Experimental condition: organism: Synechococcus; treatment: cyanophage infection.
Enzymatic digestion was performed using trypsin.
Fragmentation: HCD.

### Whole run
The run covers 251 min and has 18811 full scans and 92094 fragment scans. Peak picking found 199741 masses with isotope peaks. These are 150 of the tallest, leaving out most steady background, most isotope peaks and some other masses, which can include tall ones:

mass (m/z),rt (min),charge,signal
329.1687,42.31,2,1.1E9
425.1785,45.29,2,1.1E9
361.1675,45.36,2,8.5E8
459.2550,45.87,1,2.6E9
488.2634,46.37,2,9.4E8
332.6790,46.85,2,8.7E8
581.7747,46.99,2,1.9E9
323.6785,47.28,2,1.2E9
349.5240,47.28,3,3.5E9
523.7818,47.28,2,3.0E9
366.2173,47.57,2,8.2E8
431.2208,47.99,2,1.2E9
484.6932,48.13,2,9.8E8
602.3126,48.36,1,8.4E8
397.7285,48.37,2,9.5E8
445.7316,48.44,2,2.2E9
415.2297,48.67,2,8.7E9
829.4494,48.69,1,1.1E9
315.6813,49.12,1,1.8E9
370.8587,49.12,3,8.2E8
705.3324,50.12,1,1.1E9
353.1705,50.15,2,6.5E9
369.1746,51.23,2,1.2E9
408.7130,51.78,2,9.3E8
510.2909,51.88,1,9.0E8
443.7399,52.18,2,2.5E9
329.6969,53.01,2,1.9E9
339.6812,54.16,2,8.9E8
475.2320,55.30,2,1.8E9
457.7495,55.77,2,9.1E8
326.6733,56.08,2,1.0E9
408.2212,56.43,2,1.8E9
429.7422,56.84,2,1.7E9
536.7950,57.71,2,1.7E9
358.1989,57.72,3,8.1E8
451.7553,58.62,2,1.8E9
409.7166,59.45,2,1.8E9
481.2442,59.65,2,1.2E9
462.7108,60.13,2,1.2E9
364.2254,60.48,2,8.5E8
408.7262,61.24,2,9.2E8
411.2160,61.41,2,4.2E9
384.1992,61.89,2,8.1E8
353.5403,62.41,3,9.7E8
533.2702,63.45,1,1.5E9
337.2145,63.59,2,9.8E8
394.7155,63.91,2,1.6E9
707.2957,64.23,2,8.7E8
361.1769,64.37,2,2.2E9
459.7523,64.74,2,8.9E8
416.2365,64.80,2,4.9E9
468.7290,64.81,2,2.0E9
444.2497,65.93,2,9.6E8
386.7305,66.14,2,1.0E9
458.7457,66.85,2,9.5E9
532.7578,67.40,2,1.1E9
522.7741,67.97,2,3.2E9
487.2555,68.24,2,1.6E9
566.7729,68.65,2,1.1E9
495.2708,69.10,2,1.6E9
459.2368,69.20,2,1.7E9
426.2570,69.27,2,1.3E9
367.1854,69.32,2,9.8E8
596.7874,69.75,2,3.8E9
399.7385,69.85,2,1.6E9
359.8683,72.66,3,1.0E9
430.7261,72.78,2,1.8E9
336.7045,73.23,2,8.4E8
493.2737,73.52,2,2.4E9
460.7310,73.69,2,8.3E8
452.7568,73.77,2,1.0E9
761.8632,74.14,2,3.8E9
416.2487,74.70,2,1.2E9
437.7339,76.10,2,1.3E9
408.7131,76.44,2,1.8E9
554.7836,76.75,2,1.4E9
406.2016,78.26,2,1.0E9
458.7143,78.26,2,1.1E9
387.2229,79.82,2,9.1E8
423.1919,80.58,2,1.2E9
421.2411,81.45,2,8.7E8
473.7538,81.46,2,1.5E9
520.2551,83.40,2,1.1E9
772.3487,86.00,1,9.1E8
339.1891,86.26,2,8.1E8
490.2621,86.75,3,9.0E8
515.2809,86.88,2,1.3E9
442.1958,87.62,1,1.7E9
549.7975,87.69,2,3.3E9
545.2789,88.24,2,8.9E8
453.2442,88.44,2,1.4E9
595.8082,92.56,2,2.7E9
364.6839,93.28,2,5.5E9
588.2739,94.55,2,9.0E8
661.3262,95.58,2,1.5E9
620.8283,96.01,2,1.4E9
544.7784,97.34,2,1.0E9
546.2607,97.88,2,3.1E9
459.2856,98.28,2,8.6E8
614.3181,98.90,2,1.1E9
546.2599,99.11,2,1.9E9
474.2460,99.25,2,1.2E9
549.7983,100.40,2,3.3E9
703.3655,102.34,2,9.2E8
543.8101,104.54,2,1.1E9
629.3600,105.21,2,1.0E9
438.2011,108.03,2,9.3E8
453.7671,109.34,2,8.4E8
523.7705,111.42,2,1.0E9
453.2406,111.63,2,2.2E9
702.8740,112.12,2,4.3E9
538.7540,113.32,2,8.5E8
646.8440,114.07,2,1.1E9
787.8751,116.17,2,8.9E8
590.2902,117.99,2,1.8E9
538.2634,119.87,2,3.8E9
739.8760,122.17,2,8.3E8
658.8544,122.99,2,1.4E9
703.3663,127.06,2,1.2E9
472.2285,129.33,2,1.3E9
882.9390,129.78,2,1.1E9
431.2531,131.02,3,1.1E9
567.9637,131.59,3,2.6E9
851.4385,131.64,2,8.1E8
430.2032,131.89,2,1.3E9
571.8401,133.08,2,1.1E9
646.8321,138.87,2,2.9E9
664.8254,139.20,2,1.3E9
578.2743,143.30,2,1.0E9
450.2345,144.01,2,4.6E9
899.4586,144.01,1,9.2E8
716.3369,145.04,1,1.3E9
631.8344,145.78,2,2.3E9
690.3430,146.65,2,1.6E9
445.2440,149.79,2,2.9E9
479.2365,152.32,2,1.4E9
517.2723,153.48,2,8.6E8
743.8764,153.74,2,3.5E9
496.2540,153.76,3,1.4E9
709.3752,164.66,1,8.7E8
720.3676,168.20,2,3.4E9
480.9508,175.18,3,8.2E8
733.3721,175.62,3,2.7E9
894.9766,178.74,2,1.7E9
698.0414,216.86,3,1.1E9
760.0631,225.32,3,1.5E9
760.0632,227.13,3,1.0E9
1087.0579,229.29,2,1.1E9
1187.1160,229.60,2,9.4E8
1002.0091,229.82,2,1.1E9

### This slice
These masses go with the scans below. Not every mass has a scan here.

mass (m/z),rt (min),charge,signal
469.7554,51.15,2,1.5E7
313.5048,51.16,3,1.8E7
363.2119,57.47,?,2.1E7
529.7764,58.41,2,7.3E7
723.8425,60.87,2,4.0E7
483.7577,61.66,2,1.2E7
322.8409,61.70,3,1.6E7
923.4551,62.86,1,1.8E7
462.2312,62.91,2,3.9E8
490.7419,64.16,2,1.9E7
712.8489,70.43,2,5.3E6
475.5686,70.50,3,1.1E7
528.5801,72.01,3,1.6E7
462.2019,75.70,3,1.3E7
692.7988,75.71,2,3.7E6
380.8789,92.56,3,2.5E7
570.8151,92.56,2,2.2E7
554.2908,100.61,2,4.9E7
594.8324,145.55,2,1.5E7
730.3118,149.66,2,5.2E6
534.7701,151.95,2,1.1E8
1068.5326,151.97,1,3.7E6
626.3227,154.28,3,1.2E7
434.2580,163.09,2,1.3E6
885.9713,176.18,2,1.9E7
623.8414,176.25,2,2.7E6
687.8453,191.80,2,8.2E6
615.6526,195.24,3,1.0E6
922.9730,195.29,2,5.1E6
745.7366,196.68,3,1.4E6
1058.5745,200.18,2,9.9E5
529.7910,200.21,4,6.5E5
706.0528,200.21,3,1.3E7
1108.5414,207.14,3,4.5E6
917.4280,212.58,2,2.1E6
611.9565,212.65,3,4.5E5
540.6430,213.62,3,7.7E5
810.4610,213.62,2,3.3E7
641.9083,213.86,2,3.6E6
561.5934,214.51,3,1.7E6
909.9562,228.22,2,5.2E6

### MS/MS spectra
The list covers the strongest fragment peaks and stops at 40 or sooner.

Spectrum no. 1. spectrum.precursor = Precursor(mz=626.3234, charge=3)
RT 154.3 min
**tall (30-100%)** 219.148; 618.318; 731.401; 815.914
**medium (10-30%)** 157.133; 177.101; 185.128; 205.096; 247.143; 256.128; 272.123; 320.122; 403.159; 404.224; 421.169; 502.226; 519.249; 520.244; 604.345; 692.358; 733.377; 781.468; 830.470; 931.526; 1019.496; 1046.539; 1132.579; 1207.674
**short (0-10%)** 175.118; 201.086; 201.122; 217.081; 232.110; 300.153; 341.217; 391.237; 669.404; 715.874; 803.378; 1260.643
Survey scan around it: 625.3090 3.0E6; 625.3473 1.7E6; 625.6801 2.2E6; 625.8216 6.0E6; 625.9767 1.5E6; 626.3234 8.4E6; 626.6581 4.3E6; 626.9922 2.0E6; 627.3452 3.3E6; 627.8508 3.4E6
Peptide: FVAEAVQLAQEETGEKK - strong, 90%
Fragment annotation: 219.148 [a2], 247.143 [b2], 272.123 [int(AEA)], 300.153 [int(VAE)], 341.217 [int(VQL)], 715.874 [y13^2], 803.378 [y7-NH3], 815.914 [y15^2], 1019.496 [y9], 1132.579 [y10], 1260.643 [y11]

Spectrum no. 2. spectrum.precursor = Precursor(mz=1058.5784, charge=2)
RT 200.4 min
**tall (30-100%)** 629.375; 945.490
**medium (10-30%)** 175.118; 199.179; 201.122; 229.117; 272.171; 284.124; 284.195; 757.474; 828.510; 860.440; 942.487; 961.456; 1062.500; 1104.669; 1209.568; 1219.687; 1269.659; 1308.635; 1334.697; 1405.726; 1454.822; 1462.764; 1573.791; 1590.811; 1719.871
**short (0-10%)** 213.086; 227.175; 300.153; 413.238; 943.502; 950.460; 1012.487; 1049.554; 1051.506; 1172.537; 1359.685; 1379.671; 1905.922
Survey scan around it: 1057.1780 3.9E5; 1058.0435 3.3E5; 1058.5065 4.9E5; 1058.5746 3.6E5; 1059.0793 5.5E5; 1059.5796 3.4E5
Peptide: IIGLEQGADDYLAKPFLPR - very strong, 99%
Fragment annotation: 175.118 [y1], 199.179 [a2], 227.175 [b2], 272.171 [y2], 284.195 [b3], 300.153 [int(GLE)], 413.238 [int(IGLE)], 629.375 [y5], 757.474 [y6], 828.510 [y7], 860.440 [y15^2], 945.490 [y17^2], 1012.487 [b10], 1049.554 [p-H2O^2], 1104.669 [y9], 1219.687 [y10], 1334.697 [y11], 1359.685 [b13], 1405.726 [y12], 1462.764 [y13], 1573.791 [y14-NH3], 1590.811 [y14], 1719.871 [y15]

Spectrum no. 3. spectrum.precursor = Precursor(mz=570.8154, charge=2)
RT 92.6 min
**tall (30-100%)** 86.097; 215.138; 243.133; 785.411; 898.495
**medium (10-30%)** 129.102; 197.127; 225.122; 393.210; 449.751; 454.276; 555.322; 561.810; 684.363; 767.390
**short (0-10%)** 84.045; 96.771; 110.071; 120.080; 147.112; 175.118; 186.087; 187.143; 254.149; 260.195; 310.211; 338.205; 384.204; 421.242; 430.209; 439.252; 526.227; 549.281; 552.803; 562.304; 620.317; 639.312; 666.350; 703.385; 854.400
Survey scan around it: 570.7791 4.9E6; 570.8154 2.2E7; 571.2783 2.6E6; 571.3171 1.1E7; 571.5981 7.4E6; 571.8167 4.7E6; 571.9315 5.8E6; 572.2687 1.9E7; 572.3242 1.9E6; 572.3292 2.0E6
Peptide: ELITETGHLK - very strong, 99%
Fragment annotation: 84.045 [immonium E-H2O], 86.097 [immonium L/I], 110.071 [immonium H], 129.102 [y1-H2O], 147.112 [y1], 215.138 [a2], 225.122 [b2-H2O], 243.133 [b2], 260.195 [y2], 338.205 [b3-H2O], 384.204 [y7-H2O^2], 393.210 [y7^2], 439.252 [b4-H2O], 449.751 [y8^2], 454.276 [y4], 555.322 [y5], 561.810 [p-H2O^2], 562.304 [p-NH3^2], 666.350 [y6-H2O], 684.363 [y6], 785.411 [y7], 898.495 [y8]

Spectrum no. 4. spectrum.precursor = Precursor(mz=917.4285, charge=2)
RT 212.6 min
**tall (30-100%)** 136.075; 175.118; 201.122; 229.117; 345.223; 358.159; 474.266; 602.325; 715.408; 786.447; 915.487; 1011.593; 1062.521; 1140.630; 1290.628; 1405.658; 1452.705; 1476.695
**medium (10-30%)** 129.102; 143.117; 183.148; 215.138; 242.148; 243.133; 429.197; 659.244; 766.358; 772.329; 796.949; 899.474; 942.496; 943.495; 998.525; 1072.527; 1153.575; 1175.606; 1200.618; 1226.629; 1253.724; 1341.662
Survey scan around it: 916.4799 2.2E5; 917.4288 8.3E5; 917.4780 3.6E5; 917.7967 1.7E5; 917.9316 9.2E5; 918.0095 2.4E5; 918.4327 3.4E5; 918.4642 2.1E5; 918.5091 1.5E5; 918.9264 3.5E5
Peptide: DLEADDLM(ox)EALQEGLR - very strong, 99%
Fragment annotation: 175.118 [y1], 201.122 [a2], 215.138 [int(LE-CO)], 229.117 [b2], 242.148 [int(LQ)], 243.133 [int(LE)], 345.223 [y3], 358.159 [b3], 429.197 [b4], 474.266 [y4], 602.325 [y5], 659.244 [b6], 715.408 [y6], 772.329 [b7], 786.447 [y7], 915.487 [y8], 998.525 [y9-CH4SO], 1062.521 [y9], 1175.606 [y10], 1226.629 [y11-CH4SO], 1290.628 [y11], 1341.662 [y12-CH4SO], 1405.658 [y12], 1476.695 [y13]

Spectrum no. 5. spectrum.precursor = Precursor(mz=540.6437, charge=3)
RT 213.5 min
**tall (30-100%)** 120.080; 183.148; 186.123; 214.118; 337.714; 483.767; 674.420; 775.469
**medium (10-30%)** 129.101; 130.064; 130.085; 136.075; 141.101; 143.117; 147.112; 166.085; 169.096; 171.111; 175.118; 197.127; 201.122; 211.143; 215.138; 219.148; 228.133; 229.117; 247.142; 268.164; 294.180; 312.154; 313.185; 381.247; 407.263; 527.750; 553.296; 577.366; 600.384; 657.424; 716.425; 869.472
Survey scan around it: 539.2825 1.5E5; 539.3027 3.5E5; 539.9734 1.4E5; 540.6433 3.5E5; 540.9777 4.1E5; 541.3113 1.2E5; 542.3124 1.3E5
Peptide: NVVFAGSGITPGLLFK - very strong, 99%
Fragment annotation: 120.080 [immonium F], 129.101 [y1-H2O], 130.085 [y1-NH3], 143.117 [int(GI-CO)], 147.112 [y1], 171.111 [int(GI)], 186.123 [a2], 197.127 [int(IT-H2O)], 214.118 [b2], 215.138 [int(IT)], 219.148 [int(VF-CO)], 247.142 [int(VF)], 268.164 [int(PGL)], 294.180 [y2], 313.185 [b3], 337.714 [y6^2], 381.247 [int(PGLL)], 407.263 [y3], 577.366 [y5], 674.420 [y6], 775.469 [y7]

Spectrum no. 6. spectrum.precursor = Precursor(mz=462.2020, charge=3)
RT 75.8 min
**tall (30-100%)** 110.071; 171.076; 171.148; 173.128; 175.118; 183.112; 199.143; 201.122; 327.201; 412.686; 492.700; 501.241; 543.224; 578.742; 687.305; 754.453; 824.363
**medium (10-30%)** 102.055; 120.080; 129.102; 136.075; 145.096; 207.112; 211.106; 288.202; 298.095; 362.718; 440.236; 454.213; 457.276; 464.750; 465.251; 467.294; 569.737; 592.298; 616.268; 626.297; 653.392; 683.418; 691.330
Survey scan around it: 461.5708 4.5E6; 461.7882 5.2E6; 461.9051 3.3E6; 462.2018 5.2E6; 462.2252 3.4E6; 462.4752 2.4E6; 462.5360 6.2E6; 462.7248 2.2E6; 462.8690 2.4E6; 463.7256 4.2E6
Peptide: EVATC(cam)HADYYR - very strong, 99%
Fragment annotation: 102.055 [a1], 110.071 [immonium H], 136.075 [immonium Y], 175.118 [y1], 201.122 [a2], 211.106 [b2-H2O], 298.095 [int(C(cam)H)], 412.686 [y6^2], 492.700 [y7^2], 501.241 [y3], 543.224 [y8^2], 569.737 [y9-H2O^2], 578.742 [y9^2], 616.268 [y4], 687.305 [y5], 824.363 [y6]

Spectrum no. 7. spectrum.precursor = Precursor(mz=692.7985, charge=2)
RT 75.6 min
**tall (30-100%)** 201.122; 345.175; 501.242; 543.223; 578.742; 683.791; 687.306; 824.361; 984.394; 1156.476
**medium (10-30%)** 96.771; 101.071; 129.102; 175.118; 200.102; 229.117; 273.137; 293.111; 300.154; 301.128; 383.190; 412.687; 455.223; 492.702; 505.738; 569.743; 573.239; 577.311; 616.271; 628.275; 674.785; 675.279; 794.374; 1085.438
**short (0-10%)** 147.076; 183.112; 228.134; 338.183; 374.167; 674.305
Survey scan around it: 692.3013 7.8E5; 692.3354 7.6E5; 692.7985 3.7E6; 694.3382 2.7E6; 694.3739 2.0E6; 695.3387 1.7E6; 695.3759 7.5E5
Same neutral mass as scan 6, at another charge and at about the same time. Recurring here: scan 6's y3, y4, y5, y6, y6^2, y7^2, y8^2 and y9^2.
Peptide: EVATC(cam)HADYYR - very strong, 99%
Fragment annotation: 175.118 [y1], 201.122 [a2], 229.117 [b2], 300.154 [b3], 338.183 [y2], 383.190 [b4-H2O], 412.687 [y6^2], 492.702 [y7^2], 501.242 [y3], 543.223 [y8^2], 578.742 [y9^2], 616.271 [y4], 628.275 [y10^2], 683.791 [p-H2O^2], 687.306 [y5], 824.361 [y6], 984.394 [y7], 1085.438 [y8], 1156.476 [y9]

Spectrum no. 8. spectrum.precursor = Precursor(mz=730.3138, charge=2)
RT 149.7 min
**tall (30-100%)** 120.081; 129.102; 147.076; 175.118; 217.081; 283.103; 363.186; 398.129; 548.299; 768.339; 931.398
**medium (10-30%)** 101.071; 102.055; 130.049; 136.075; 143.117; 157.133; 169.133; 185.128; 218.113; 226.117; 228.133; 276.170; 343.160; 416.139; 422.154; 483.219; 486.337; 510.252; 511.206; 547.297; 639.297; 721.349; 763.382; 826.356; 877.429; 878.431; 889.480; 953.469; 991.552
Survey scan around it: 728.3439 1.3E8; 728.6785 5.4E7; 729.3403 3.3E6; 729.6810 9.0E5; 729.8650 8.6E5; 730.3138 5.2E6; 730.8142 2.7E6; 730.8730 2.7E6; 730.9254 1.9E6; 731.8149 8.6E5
Peptide: EGNDLYEEFKES - very strong, 99%
Fragment annotation: 102.055 [a1], 120.081 [immonium F], 136.075 [immonium Y], 217.081 [y2-H2O], 276.170 [int(FK)], 283.103 [b3-H2O], 343.160 [int(NDL)], 363.186 [y3], 398.129 [b4-H2O], 416.139 [b4], 422.154 [int(YEE)], 510.252 [y4], 511.206 [b5-H2O], 639.297 [y5], 768.339 [y6], 931.398 [y7]

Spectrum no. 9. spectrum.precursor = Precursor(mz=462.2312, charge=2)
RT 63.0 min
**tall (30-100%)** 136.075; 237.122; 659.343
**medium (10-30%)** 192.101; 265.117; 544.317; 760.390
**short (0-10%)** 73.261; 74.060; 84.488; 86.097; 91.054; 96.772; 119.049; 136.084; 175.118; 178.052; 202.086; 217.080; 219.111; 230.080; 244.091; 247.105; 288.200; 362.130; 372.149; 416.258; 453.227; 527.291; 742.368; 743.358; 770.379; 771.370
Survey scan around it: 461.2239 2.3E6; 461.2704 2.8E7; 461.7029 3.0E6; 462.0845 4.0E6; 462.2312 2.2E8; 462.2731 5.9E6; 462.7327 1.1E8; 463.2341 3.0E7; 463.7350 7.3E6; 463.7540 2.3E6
Peptide: YTDQQLR - very strong, 99%
Fragment annotation: 74.060 [immonium T], 86.097 [immonium L/I], 136.075 [immonium Y], 175.118 [y1], 217.080 [int(TD)], 237.122 [a2], 244.091 [int(DQ)], 247.105 [b2-H2O], 265.117 [b2], 288.200 [y2], 362.130 [b3-H2O], 372.149 [int(DQQ)], 416.258 [y3], 453.227 [p-H2O^2], 527.291 [y4-NH3], 544.317 [y4], 659.343 [y5], 743.358 [y6-NH3], 760.390 [y6]

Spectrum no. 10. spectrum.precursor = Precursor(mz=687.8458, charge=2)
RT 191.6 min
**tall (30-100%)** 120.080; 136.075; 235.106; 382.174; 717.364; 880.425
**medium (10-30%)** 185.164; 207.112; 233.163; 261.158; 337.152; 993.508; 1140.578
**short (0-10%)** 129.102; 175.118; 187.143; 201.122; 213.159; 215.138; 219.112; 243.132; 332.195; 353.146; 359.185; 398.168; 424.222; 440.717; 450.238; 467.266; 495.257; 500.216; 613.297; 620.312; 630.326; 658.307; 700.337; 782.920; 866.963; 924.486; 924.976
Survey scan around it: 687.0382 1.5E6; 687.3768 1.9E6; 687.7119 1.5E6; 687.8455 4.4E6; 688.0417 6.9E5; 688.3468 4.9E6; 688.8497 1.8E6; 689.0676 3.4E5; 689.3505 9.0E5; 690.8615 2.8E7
Peptide: YAFLYPTGWTR - very strong, 99%
Fragment annotation: 120.080 [immonium F], 136.075 [immonium Y], 175.118 [y1], 207.112 [a2], 219.112 [int(AF)], 233.163 [int(FL-CO)], 235.106 [b2], 261.158 [int(FL)], 332.195 [int(AFL)], 359.185 [y6^2], 382.174 [b3], 424.222 [int(FLY)], 440.717 [y7^2], 467.266 [a4], 495.257 [b4], 620.312 [y5], 700.337 [y6-NH3], 717.364 [y6], 880.425 [y7], 993.508 [y8], 1140.578 [y9]

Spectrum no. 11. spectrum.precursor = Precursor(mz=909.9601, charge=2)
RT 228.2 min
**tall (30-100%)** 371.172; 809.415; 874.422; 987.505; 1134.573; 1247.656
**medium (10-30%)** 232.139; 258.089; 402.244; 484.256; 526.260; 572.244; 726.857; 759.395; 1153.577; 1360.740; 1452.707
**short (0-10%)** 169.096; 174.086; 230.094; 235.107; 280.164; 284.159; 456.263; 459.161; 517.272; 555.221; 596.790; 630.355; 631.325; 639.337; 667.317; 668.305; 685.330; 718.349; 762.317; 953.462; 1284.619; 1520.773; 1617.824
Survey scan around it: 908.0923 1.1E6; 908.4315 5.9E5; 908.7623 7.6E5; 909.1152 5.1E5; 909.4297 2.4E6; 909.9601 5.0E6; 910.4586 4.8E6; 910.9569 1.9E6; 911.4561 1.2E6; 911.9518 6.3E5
Peptide: NSPC(cam)LIFIDEIDAVGR - strong, 90%
Fragment annotation: 174.086 [a2], 230.094 [int(PC(cam)-CO)], 232.139 [y2], 258.089 [int(PC(cam))], 371.172 [int(PC(cam)L)], 402.244 [y4], 459.161 [b4], 484.256 [int(PC(cam)LI)], 517.272 [y5], 555.221 [b5-NH3], 572.244 [b5], 630.355 [y6], 631.325 [int(PC(cam)LIF)], 667.317 [b6-H2O], 668.305 [b6-NH3], 685.330 [b6], 759.395 [y7], 809.415 [y14^2], 874.422 [y8], 987.505 [y9], 1134.573 [y10], 1247.656 [y11], 1284.619 [b11-H2O], 1360.740 [y12], 1520.773 [y13], 1617.824 [y14]

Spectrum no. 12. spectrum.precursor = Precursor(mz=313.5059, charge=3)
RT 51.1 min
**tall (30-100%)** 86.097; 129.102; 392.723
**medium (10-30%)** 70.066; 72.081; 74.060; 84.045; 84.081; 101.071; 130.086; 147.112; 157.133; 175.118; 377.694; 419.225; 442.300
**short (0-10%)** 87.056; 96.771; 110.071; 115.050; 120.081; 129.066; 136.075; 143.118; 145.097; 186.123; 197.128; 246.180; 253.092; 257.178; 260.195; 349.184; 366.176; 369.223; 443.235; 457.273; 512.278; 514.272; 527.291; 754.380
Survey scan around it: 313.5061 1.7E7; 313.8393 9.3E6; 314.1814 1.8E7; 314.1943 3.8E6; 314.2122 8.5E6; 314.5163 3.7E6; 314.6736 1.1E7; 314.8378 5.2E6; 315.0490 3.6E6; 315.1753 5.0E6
Peptide: LAGGQDHLK - very strong, 99%
Fragment annotation: 74.060 [y1^2], 84.045 [immonium Q-NH3], 84.081 [immonium K-NH3], 86.097 [immonium L/I], 101.071 [immonium Q], 110.071 [immonium H], 129.102 [y1-H2O], 130.086 [y1-NH3], 147.112 [y1], 157.133 [a2], 260.195 [y2], 349.184 [y6^2], 366.176 [int(DHL)], 377.694 [y7^2], 512.278 [y4], 754.380 [y7]

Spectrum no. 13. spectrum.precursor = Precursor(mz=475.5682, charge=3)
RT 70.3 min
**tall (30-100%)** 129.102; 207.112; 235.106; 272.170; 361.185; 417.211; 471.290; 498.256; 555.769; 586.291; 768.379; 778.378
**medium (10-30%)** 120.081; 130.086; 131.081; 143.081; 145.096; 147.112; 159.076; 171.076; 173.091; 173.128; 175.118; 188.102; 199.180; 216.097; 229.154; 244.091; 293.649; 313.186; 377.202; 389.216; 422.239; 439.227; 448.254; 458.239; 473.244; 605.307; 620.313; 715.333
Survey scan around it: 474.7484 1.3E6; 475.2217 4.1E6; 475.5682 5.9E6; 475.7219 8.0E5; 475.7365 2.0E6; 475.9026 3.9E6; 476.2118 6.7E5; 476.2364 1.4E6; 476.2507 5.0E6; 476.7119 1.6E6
Peptide: NTVDGAVC(cam)HPGVAK - strong, 90%
Fragment annotation: 129.102 [y1-H2O], 130.086 [y1-NH3], 147.112 [y1], 188.102 [a2], 216.097 [b2], 244.091 [int(DGA)], 471.290 [y5], 498.256 [y10^2], 555.769 [y11^2], 605.307 [y12^2], 768.379 [y7]

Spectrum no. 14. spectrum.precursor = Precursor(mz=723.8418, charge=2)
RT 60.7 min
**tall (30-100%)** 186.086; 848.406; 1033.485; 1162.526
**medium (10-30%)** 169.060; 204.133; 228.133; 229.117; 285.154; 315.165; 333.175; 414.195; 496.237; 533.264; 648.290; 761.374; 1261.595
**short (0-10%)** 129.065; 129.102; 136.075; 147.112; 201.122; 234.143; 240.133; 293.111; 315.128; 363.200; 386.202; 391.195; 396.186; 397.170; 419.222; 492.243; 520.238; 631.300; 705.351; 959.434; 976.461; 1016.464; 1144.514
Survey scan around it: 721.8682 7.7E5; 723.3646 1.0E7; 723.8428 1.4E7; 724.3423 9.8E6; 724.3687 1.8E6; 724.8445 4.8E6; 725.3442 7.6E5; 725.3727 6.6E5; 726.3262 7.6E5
Peptide: not identified

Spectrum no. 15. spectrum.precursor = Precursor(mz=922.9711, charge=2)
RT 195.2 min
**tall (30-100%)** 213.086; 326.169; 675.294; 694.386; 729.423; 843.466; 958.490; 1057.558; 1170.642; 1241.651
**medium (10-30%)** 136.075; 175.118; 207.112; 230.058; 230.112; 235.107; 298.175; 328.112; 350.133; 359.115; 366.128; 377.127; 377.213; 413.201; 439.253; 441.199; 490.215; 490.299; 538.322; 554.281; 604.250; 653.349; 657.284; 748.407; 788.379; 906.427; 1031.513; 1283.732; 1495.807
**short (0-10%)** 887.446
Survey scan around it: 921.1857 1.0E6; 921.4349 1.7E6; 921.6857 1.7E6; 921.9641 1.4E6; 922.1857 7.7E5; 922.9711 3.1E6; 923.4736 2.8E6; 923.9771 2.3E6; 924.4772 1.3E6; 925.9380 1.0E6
Peptide: SFDPDILVDNPAAITTR - very strong, 99%
Fragment annotation: 175.118 [y1], 207.112 [a2], 213.086 [int(DP)], 235.107 [b2], 326.169 [int(PDI)], 328.112 [int(DPD)], 350.133 [b3], 377.213 [y3], 439.253 [int(PDIL)], 441.199 [int(DPDI)], 490.299 [y4], 538.322 [int(PDILV)], 653.349 [int(PDILVD)], 657.284 [b6-H2O], 675.294 [b6], 729.423 [y7], 748.407 [y14^2], 788.379 [b7], 843.466 [y8], 887.446 [b8], 958.490 [y9], 1057.558 [y10], 1170.642 [y11], 1283.732 [y12], 1495.807 [y14]

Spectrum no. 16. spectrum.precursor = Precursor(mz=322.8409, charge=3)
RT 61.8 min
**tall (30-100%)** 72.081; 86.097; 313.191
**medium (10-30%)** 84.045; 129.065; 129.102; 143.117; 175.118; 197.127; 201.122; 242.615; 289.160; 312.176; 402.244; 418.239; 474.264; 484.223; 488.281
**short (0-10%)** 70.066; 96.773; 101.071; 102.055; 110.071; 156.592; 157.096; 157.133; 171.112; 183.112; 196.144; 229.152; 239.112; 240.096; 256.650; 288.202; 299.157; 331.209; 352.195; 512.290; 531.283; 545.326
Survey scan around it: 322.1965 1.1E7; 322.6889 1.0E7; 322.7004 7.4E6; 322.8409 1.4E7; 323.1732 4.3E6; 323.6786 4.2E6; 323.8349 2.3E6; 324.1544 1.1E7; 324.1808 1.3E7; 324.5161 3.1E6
Peptide: QQLLGDHR - very strong, 98%
Fragment annotation: 84.045 [immonium Q-NH3], 86.097 [immonium L/I], 101.071 [a1], 110.071 [immonium H], 156.592 [y2^2], 175.118 [y1], 239.112 [b2-H2O], 240.096 [b2-NH3], 242.615 [y4^2], 299.157 [y5^2], 312.176 [y2], 352.195 [b3-H2O], 484.223 [y4]

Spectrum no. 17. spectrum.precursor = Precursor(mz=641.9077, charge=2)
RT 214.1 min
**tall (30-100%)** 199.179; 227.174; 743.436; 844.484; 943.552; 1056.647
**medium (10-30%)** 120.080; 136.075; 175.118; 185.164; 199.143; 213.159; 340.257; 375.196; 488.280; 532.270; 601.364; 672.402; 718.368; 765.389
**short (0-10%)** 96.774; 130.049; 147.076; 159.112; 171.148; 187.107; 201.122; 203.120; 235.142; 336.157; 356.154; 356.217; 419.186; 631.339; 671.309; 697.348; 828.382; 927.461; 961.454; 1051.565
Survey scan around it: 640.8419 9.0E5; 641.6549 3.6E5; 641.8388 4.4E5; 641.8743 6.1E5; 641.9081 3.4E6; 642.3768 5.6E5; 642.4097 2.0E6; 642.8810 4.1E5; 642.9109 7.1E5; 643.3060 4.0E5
Peptide: LLLVTAALLAER - moderate, 70%; or LLIVTAALLAER - very weak, 25%
I/L variants: identical fragment masses.
Fragment annotation (first sequence): 175.118 [y1], 185.164 [int(LV-CO)], 199.179 [a2], 201.122 [int(VT)], 213.159 [int(LV)], 227.174 [b2], 340.257 [b3], 375.196 [y3], 488.280 [y4], 601.364 [y5], 672.402 [y6], 743.436 [y7], 844.484 [y8], 943.552 [y9]

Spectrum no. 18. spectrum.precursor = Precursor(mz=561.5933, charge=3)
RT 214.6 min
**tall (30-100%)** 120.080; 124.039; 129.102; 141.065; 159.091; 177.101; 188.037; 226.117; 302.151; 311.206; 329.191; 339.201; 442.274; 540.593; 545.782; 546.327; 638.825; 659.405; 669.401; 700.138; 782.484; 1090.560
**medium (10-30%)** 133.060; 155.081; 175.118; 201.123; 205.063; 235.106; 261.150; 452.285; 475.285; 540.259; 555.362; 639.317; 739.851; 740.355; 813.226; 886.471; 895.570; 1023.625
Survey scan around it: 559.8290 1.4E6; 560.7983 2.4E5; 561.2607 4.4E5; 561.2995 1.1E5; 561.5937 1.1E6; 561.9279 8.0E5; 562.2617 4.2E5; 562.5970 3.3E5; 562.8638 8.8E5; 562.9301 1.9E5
Peptide: GM(ox)DSWGFFDHLLNK - moderate, 80%
Fragment annotation: 120.080 [immonium F], 129.102 [y1-H2O], 141.065 [b2-CH4SO], 159.091 [immonium W], 205.063 [b2], 540.259 [p-CH4SO^3], 540.593 [p-CH4SO^3 iso1], 545.782 [y9^2], 638.825 [y10^2], 739.851 [y12^2], 740.355 [y12^2 iso1], 886.471 [y7], 1090.560 [y9]

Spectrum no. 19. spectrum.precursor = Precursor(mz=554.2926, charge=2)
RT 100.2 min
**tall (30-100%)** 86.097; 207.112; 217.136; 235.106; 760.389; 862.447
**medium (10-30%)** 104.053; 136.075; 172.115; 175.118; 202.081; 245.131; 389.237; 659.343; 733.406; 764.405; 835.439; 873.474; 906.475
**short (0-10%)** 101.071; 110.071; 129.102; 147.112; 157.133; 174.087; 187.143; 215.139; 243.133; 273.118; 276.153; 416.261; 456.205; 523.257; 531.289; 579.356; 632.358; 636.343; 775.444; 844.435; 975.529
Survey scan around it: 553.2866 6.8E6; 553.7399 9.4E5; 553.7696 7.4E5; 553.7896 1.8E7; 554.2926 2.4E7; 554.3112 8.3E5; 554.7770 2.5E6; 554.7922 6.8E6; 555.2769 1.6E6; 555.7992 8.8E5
Peptide: AYITQDQIR - very strong, 99%
Fragment annotation: 86.097 [immonium L/I], 101.071 [immonium Q], 136.075 [immonium Y], 175.118 [y1], 207.112 [a2], 235.106 [b2], 416.261 [y3], 531.289 [y4], 659.343 [y5], 760.389 [y6], 873.474 [y7]

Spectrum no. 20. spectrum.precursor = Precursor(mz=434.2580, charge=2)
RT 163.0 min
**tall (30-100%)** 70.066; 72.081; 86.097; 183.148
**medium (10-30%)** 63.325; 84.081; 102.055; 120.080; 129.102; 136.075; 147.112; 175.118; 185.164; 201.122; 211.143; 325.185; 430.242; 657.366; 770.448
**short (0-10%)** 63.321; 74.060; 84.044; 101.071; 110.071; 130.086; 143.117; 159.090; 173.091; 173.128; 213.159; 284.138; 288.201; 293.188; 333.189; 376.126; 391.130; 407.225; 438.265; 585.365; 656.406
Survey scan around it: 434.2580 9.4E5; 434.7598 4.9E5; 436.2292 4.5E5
Peptide: PLNLPWK - very strong, 99%
Fragment annotation: 70.066 [immonium P], 84.081 [immonium K-NH3], 86.097 [immonium L/I], 129.102 [y1-H2O], 130.086 [y1-NH3], 147.112 [y1], 159.090 [immonium W], 183.148 [a2], 211.143 [b2], 284.138 [int(PW)], 325.185 [b3], 333.189 [y2], 430.242 [y3], 438.265 [b4], 657.366 [y5], 770.448 [y6]

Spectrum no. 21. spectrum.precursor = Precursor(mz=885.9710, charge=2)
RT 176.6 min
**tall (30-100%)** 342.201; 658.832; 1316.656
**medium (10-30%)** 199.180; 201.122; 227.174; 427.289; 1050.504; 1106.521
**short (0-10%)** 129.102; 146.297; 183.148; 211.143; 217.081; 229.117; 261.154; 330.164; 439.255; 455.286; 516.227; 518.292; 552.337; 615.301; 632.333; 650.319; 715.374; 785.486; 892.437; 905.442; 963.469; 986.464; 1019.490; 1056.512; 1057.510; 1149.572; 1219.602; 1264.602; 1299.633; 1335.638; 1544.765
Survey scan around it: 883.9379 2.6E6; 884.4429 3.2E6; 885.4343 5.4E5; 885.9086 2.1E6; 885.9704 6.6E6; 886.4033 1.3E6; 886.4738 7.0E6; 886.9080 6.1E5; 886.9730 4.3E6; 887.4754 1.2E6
Peptide: LIDIPISNCINSNINK - very strong, 99%
Fragment annotation: 129.102 [y1-H2O], 183.148 [int(IP-CO)], 199.180 [a2], 201.122 [int(IS)], 211.143 [int(IP)], 227.174 [b2], 229.117 [int(ID)], 261.154 [y2], 342.201 [b3], 427.289 [a4], 439.255 [int(IDIP)], 455.286 [b4], 552.337 [b5], 650.319 [y12-NH3^2], 658.832 [y12^2], 715.374 [y13^2], 905.442 [y8], 1019.490 [y9], 1106.521 [y10], 1219.602 [y11], 1299.633 [y12-NH3], 1316.656 [y12], 1544.765 [y14]

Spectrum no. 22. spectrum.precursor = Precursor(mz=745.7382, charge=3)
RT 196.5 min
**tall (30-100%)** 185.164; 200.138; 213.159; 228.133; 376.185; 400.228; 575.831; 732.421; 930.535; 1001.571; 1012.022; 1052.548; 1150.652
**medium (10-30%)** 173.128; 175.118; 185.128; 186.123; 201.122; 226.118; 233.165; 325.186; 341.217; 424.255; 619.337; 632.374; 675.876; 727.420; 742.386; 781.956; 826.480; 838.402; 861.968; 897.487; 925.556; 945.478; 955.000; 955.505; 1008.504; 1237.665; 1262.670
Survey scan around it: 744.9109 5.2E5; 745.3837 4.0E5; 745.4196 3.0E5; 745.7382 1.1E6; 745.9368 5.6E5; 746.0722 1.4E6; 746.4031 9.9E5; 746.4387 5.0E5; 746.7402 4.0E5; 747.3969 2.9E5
Peptide: LVNDAC(cam)VLLGKPNVYGSIFR - very strong, 99%
Fragment annotation: 173.128 [int(SI-CO)], 175.118 [y1], 185.164 [a2], 186.123 [int(GK)], 201.122 [int(SI)], 213.159 [b2], 619.337 [y11^2], 675.876 [y12^2], 732.421 [y13^2], 742.386 [y6], 781.956 [y14^2], 861.968 [y15^2], 897.487 [y16^2], 955.000 [y17^2], 955.505 [y8], 1012.022 [y18^2], 1052.548 [y9], 1237.665 [y11]

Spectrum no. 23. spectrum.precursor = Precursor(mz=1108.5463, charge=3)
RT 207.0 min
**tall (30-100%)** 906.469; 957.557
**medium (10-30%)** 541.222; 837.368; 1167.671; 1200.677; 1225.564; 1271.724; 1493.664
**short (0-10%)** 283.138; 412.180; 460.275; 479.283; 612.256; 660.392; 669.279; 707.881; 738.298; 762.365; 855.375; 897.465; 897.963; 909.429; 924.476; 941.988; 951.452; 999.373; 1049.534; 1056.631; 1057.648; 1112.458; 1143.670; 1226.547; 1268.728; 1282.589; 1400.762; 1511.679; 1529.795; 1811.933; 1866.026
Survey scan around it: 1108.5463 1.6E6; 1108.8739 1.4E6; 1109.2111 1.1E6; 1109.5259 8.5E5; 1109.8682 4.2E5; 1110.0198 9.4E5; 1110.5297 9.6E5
Peptide: LIDYQEFC(cam)GVGGSAPGQEEAGSVPTITVAELK isolated at M+1 - weak, 60%
Fragment annotation: 460.275 [y4], 660.392 [y6], 707.881 [y14^2], 762.365 [b6], 909.429 [b7], 1049.534 [y22^2], 1225.564 [b10], 1268.728 [y13-NH3], 1282.589 [b11]

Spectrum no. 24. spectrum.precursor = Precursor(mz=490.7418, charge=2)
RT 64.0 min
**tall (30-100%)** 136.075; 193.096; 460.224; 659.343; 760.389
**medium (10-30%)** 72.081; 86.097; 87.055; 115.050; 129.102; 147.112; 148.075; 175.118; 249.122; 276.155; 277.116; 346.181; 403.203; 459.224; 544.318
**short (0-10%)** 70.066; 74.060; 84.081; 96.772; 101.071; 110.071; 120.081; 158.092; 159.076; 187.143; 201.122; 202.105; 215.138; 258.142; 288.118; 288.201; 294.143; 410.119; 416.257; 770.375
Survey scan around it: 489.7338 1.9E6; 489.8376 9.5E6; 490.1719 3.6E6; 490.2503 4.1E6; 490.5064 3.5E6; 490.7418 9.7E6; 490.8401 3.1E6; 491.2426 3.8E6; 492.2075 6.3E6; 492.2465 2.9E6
Relative to scan 9, this peptide measures about 57.02 Da heavier. Shared peaks include scan 9's y1, y2, y3, y4, y5 and y6.
Peptide: (cam)-YTDQQLR - strong, 85%
Fragment annotation: 74.060 [immonium T], 86.097 [immonium L/I], 101.071 [immonium Q], 136.075 [immonium Y], 158.092 [y1-NH3], 175.118 [y1], 193.096 [a1], 288.201 [y2], 294.143 [a2], 416.257 [y3], 544.318 [y4], 659.343 [y5], 760.389 [y6]

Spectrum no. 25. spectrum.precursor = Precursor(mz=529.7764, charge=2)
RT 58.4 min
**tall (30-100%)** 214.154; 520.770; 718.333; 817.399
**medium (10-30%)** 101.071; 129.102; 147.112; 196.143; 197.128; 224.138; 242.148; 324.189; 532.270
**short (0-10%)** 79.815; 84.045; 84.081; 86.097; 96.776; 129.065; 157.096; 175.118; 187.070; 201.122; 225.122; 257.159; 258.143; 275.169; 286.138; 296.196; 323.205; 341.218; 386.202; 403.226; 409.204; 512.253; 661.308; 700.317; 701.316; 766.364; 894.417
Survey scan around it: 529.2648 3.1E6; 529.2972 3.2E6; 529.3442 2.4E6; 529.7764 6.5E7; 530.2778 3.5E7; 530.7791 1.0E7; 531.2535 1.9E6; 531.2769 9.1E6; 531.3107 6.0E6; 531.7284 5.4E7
Peptide: QLVGEEQQK - very strong, 99%
Fragment annotation: 84.045 [immonium E-H2O], 84.081 [immonium K-NH3], 86.097 [immonium L/I], 101.071 [a1], 129.102 [y1-H2O], 147.112 [y1], 157.096 [int(VG)], 187.070 [int(GE)], 214.154 [a2], 224.138 [b2-H2O], 225.122 [b2-NH3], 242.148 [b2], 257.159 [y2-H2O], 258.143 [y2-NH3], 275.169 [y2], 286.138 [int(VGE)], 323.205 [b3-H2O], 324.189 [b3-NH3], 341.218 [b3], 386.202 [y3-NH3], 403.226 [y3], 409.204 [y7^2], 520.770 [p-H2O^2], 532.270 [y4], 661.308 [y5], 700.317 [y6-H2O], 718.333 [y6], 766.364 [b7-H2O], 817.399 [y7]

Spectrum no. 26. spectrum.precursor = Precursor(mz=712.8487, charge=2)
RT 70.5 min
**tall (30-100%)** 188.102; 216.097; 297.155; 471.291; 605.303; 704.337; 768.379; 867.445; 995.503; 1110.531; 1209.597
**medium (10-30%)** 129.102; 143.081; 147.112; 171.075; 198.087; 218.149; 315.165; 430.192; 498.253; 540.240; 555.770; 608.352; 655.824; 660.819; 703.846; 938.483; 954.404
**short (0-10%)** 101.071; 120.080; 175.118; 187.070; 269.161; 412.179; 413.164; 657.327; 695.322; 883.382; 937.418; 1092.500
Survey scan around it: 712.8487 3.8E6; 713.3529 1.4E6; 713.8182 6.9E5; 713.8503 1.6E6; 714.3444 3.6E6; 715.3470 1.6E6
Same neutral mass as scan 13, in a different charge state and at about the same time. Recurring here: scan 13's b2, y1, y5, y7, y10^2, y11^2 and y12^2.
Peptide: NTVDGAVC(cam)HPGVAK - very strong, 99%
Fragment annotation: 129.102 [y1-H2O], 147.112 [y1], 188.102 [a2], 198.087 [b2-H2O], 216.097 [b2], 218.149 [y2], 297.155 [b3-H2O], 315.165 [b3], 412.179 [b4-H2O], 413.164 [b4-NH3], 430.192 [b4], 471.291 [y5], 498.253 [y10^2], 540.240 [b6-H2O], 555.770 [y11^2], 605.303 [y12^2], 608.352 [y6], 655.824 [y13^2], 703.846 [p-H2O^2], 704.337 [p-NH3^2], 768.379 [y7], 867.445 [y8], 938.483 [y9], 954.404 [b9], 995.503 [y10], 1110.531 [y11], 1209.597 [y12]

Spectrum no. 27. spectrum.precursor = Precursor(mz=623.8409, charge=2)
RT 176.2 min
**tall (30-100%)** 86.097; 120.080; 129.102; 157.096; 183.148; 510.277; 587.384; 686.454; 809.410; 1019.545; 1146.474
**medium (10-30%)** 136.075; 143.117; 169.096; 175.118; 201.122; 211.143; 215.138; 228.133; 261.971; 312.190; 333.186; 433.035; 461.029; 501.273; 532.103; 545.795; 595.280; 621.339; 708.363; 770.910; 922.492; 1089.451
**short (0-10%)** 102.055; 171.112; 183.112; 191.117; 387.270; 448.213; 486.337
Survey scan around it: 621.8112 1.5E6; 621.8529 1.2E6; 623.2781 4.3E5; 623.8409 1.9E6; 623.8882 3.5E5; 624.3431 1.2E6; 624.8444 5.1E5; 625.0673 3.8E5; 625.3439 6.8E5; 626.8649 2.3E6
Peptide: GVAPITLFDASR - very strong, 99%
Fragment annotation: 86.097 [immonium L/I], 120.080 [immonium F], 129.102 [a2], 143.117 [int(VA-CO)], 157.096 [b2], 169.096 [int(AP)], 171.112 [int(VA)], 175.118 [y1], 183.148 [int(PI-CO)], 211.143 [int(PI)], 215.138 [int(IT)], 228.133 [b3], 312.190 [int(PIT)], 333.186 [y3], 448.213 [y4], 501.273 [y9-H2O^2], 510.277 [y9^2], 545.795 [y10^2], 595.280 [y5], 708.363 [y6], 809.410 [y7], 922.492 [y8], 1019.545 [y9]

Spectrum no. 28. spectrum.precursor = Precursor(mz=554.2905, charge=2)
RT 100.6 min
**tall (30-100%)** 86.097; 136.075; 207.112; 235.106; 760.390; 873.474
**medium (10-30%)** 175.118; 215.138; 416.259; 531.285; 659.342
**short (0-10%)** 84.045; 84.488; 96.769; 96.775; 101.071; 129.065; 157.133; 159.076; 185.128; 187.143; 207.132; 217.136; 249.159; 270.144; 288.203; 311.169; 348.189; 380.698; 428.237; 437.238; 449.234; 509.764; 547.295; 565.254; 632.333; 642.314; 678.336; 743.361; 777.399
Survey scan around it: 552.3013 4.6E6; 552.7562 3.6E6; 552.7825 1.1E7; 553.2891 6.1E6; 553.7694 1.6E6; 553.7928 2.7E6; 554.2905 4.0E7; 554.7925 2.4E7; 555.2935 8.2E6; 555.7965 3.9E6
Same precursor as scan 19 and at about the same time. The peaks in common include scan 19's b2, y1, y3, y4, y5, y6 and y7.
Peptide: AYITQDQIR - very strong, 99%
Fragment annotation: 84.045 [immonium Q-NH3], 86.097 [immonium L/I], 101.071 [immonium Q], 136.075 [immonium Y], 175.118 [y1], 187.143 [int(IT-CO)], 207.112 [a2], 215.138 [int(IT)], 235.106 [b2], 288.203 [y2], 348.189 [b3], 380.698 [y6^2], 416.259 [y3], 428.237 [y7-H2O^2], 437.238 [y7^2], 449.234 [b4], 509.764 [y8-H2O^2], 531.285 [y4], 642.314 [y5-NH3], 659.342 [y5], 743.361 [y6-NH3], 760.390 [y6], 873.474 [y7]

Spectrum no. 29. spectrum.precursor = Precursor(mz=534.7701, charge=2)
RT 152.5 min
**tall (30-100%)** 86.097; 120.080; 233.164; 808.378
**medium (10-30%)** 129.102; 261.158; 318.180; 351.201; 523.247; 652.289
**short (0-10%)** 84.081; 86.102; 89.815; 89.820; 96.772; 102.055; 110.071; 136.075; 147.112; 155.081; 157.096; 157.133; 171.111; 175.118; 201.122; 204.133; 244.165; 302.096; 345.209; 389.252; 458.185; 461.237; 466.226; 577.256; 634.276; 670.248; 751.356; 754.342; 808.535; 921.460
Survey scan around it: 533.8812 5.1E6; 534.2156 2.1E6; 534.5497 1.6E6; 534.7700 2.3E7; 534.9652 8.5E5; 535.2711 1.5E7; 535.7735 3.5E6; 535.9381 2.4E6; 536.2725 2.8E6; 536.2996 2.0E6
Peptide: FLGVEGDFGK - very strong, 99%
Fragment annotation: 84.081 [immonium K-NH3], 86.097 [immonium L/I], 102.055 [immonium E], 120.080 [immonium F], 129.102 [y1-H2O], 147.112 [y1], 157.096 [int(GV)], 171.111 [int(LG)], 204.133 [y2], 233.164 [a2], 261.158 [b2], 302.096 [int(EGD)], 318.180 [b3], 351.201 [y3], 461.237 [y9^2], 466.226 [y4], 523.247 [y5], 634.276 [y6-H2O], 652.289 [y6], 751.356 [y7], 808.378 [y8], 921.460 [y9]

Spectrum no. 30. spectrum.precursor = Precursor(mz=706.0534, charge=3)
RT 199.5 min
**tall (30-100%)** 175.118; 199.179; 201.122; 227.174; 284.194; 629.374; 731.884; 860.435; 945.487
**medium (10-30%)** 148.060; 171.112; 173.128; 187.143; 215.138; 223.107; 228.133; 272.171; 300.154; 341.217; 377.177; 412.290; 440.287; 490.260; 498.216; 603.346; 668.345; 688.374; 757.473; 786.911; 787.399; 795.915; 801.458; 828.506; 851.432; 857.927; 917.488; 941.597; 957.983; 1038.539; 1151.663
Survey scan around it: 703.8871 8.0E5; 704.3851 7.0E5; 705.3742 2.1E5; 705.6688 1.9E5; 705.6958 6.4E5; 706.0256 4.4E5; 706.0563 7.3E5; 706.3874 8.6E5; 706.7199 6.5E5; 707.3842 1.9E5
Same neutral mass as scan 2, in a different charge state. The peaks in common include that scan's b3, y1, y2, y5, y6, y7, y15^2 and y17^2.
Peptide: IIGLEQGADDYLAKPFLPR - very strong, 99%
Fragment annotation: 171.112 [int(IG)], 175.118 [y1], 199.179 [a2], 227.174 [b2], 272.171 [y2], 284.194 [b3], 300.154 [int(GLE)], 629.374 [y5], 731.884 [y13^2], 757.473 [y6], 786.911 [y14-H2O^2], 787.399 [y14-NH3^2], 795.915 [y14^2], 828.506 [y7], 851.432 [y15-H2O^2], 857.927 [b16-NH3^2], 860.435 [y15^2], 941.597 [y8], 945.487 [y17^2]

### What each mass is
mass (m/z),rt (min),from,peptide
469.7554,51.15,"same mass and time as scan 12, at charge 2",LAGGQDHLK
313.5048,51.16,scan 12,LAGGQDHLK
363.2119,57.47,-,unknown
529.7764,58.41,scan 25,QLVGEEQQK
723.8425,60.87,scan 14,unknown
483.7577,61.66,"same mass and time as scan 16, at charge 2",QQLLGDHR
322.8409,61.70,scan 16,QQLLGDHR
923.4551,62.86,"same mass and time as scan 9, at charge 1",YTDQQLR
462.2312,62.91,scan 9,YTDQQLR
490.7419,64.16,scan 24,(cam)-YTDQQLR
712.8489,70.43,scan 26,NTVDGAVC(cam)HPGVAK
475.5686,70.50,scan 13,NTVDGAVC(cam)HPGVAK
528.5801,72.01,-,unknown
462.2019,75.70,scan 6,EVATC(cam)HADYYR
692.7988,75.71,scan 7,EVATC(cam)HADYYR
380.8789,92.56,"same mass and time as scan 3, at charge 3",ELITETGHLK
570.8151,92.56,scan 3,ELITETGHLK
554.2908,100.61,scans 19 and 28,AYITQDQIR
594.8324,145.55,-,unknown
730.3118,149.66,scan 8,EGNDLYEEFKES
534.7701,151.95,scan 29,FLGVEGDFGK
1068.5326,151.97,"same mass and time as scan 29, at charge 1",FLGVEGDFGK
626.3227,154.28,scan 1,FVAEAVQLAQEETGEKK
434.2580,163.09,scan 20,PLNLPWK
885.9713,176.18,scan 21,LIDIPISNCINSNINK
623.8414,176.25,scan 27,GVAPITLFDASR
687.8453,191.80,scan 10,YAFLYPTGWTR
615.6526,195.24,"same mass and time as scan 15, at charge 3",SFDPDILVDNPAAITTR
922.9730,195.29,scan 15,SFDPDILVDNPAAITTR
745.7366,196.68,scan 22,LVNDAC(cam)VLLGKPNVYGSIFR
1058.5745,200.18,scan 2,IIGLEQGADDYLAKPFLPR
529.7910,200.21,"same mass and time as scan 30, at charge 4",IIGLEQGADDYLAKPFLPR
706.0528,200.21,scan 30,IIGLEQGADDYLAKPFLPR
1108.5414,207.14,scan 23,LIDYQEFC(cam)GVGGSAPGQEEAGSVPTITVAELK isolated at M+1 (uncertain)
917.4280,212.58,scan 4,DLEADDLM(ox)EALQEGLR
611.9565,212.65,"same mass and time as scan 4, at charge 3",DLEADDLM(ox)EALQEGLR
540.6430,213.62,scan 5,NVVFAGSGITPGLLFK
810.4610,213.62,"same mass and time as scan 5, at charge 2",NVVFAGSGITPGLLFK
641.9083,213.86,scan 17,LLLVTAALLAER (I or L uncertain)
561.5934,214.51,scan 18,GM(ox)DSWGFFDHLLNK (uncertain)
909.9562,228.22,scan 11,NSPC(cam)LIFIDEIDAVGR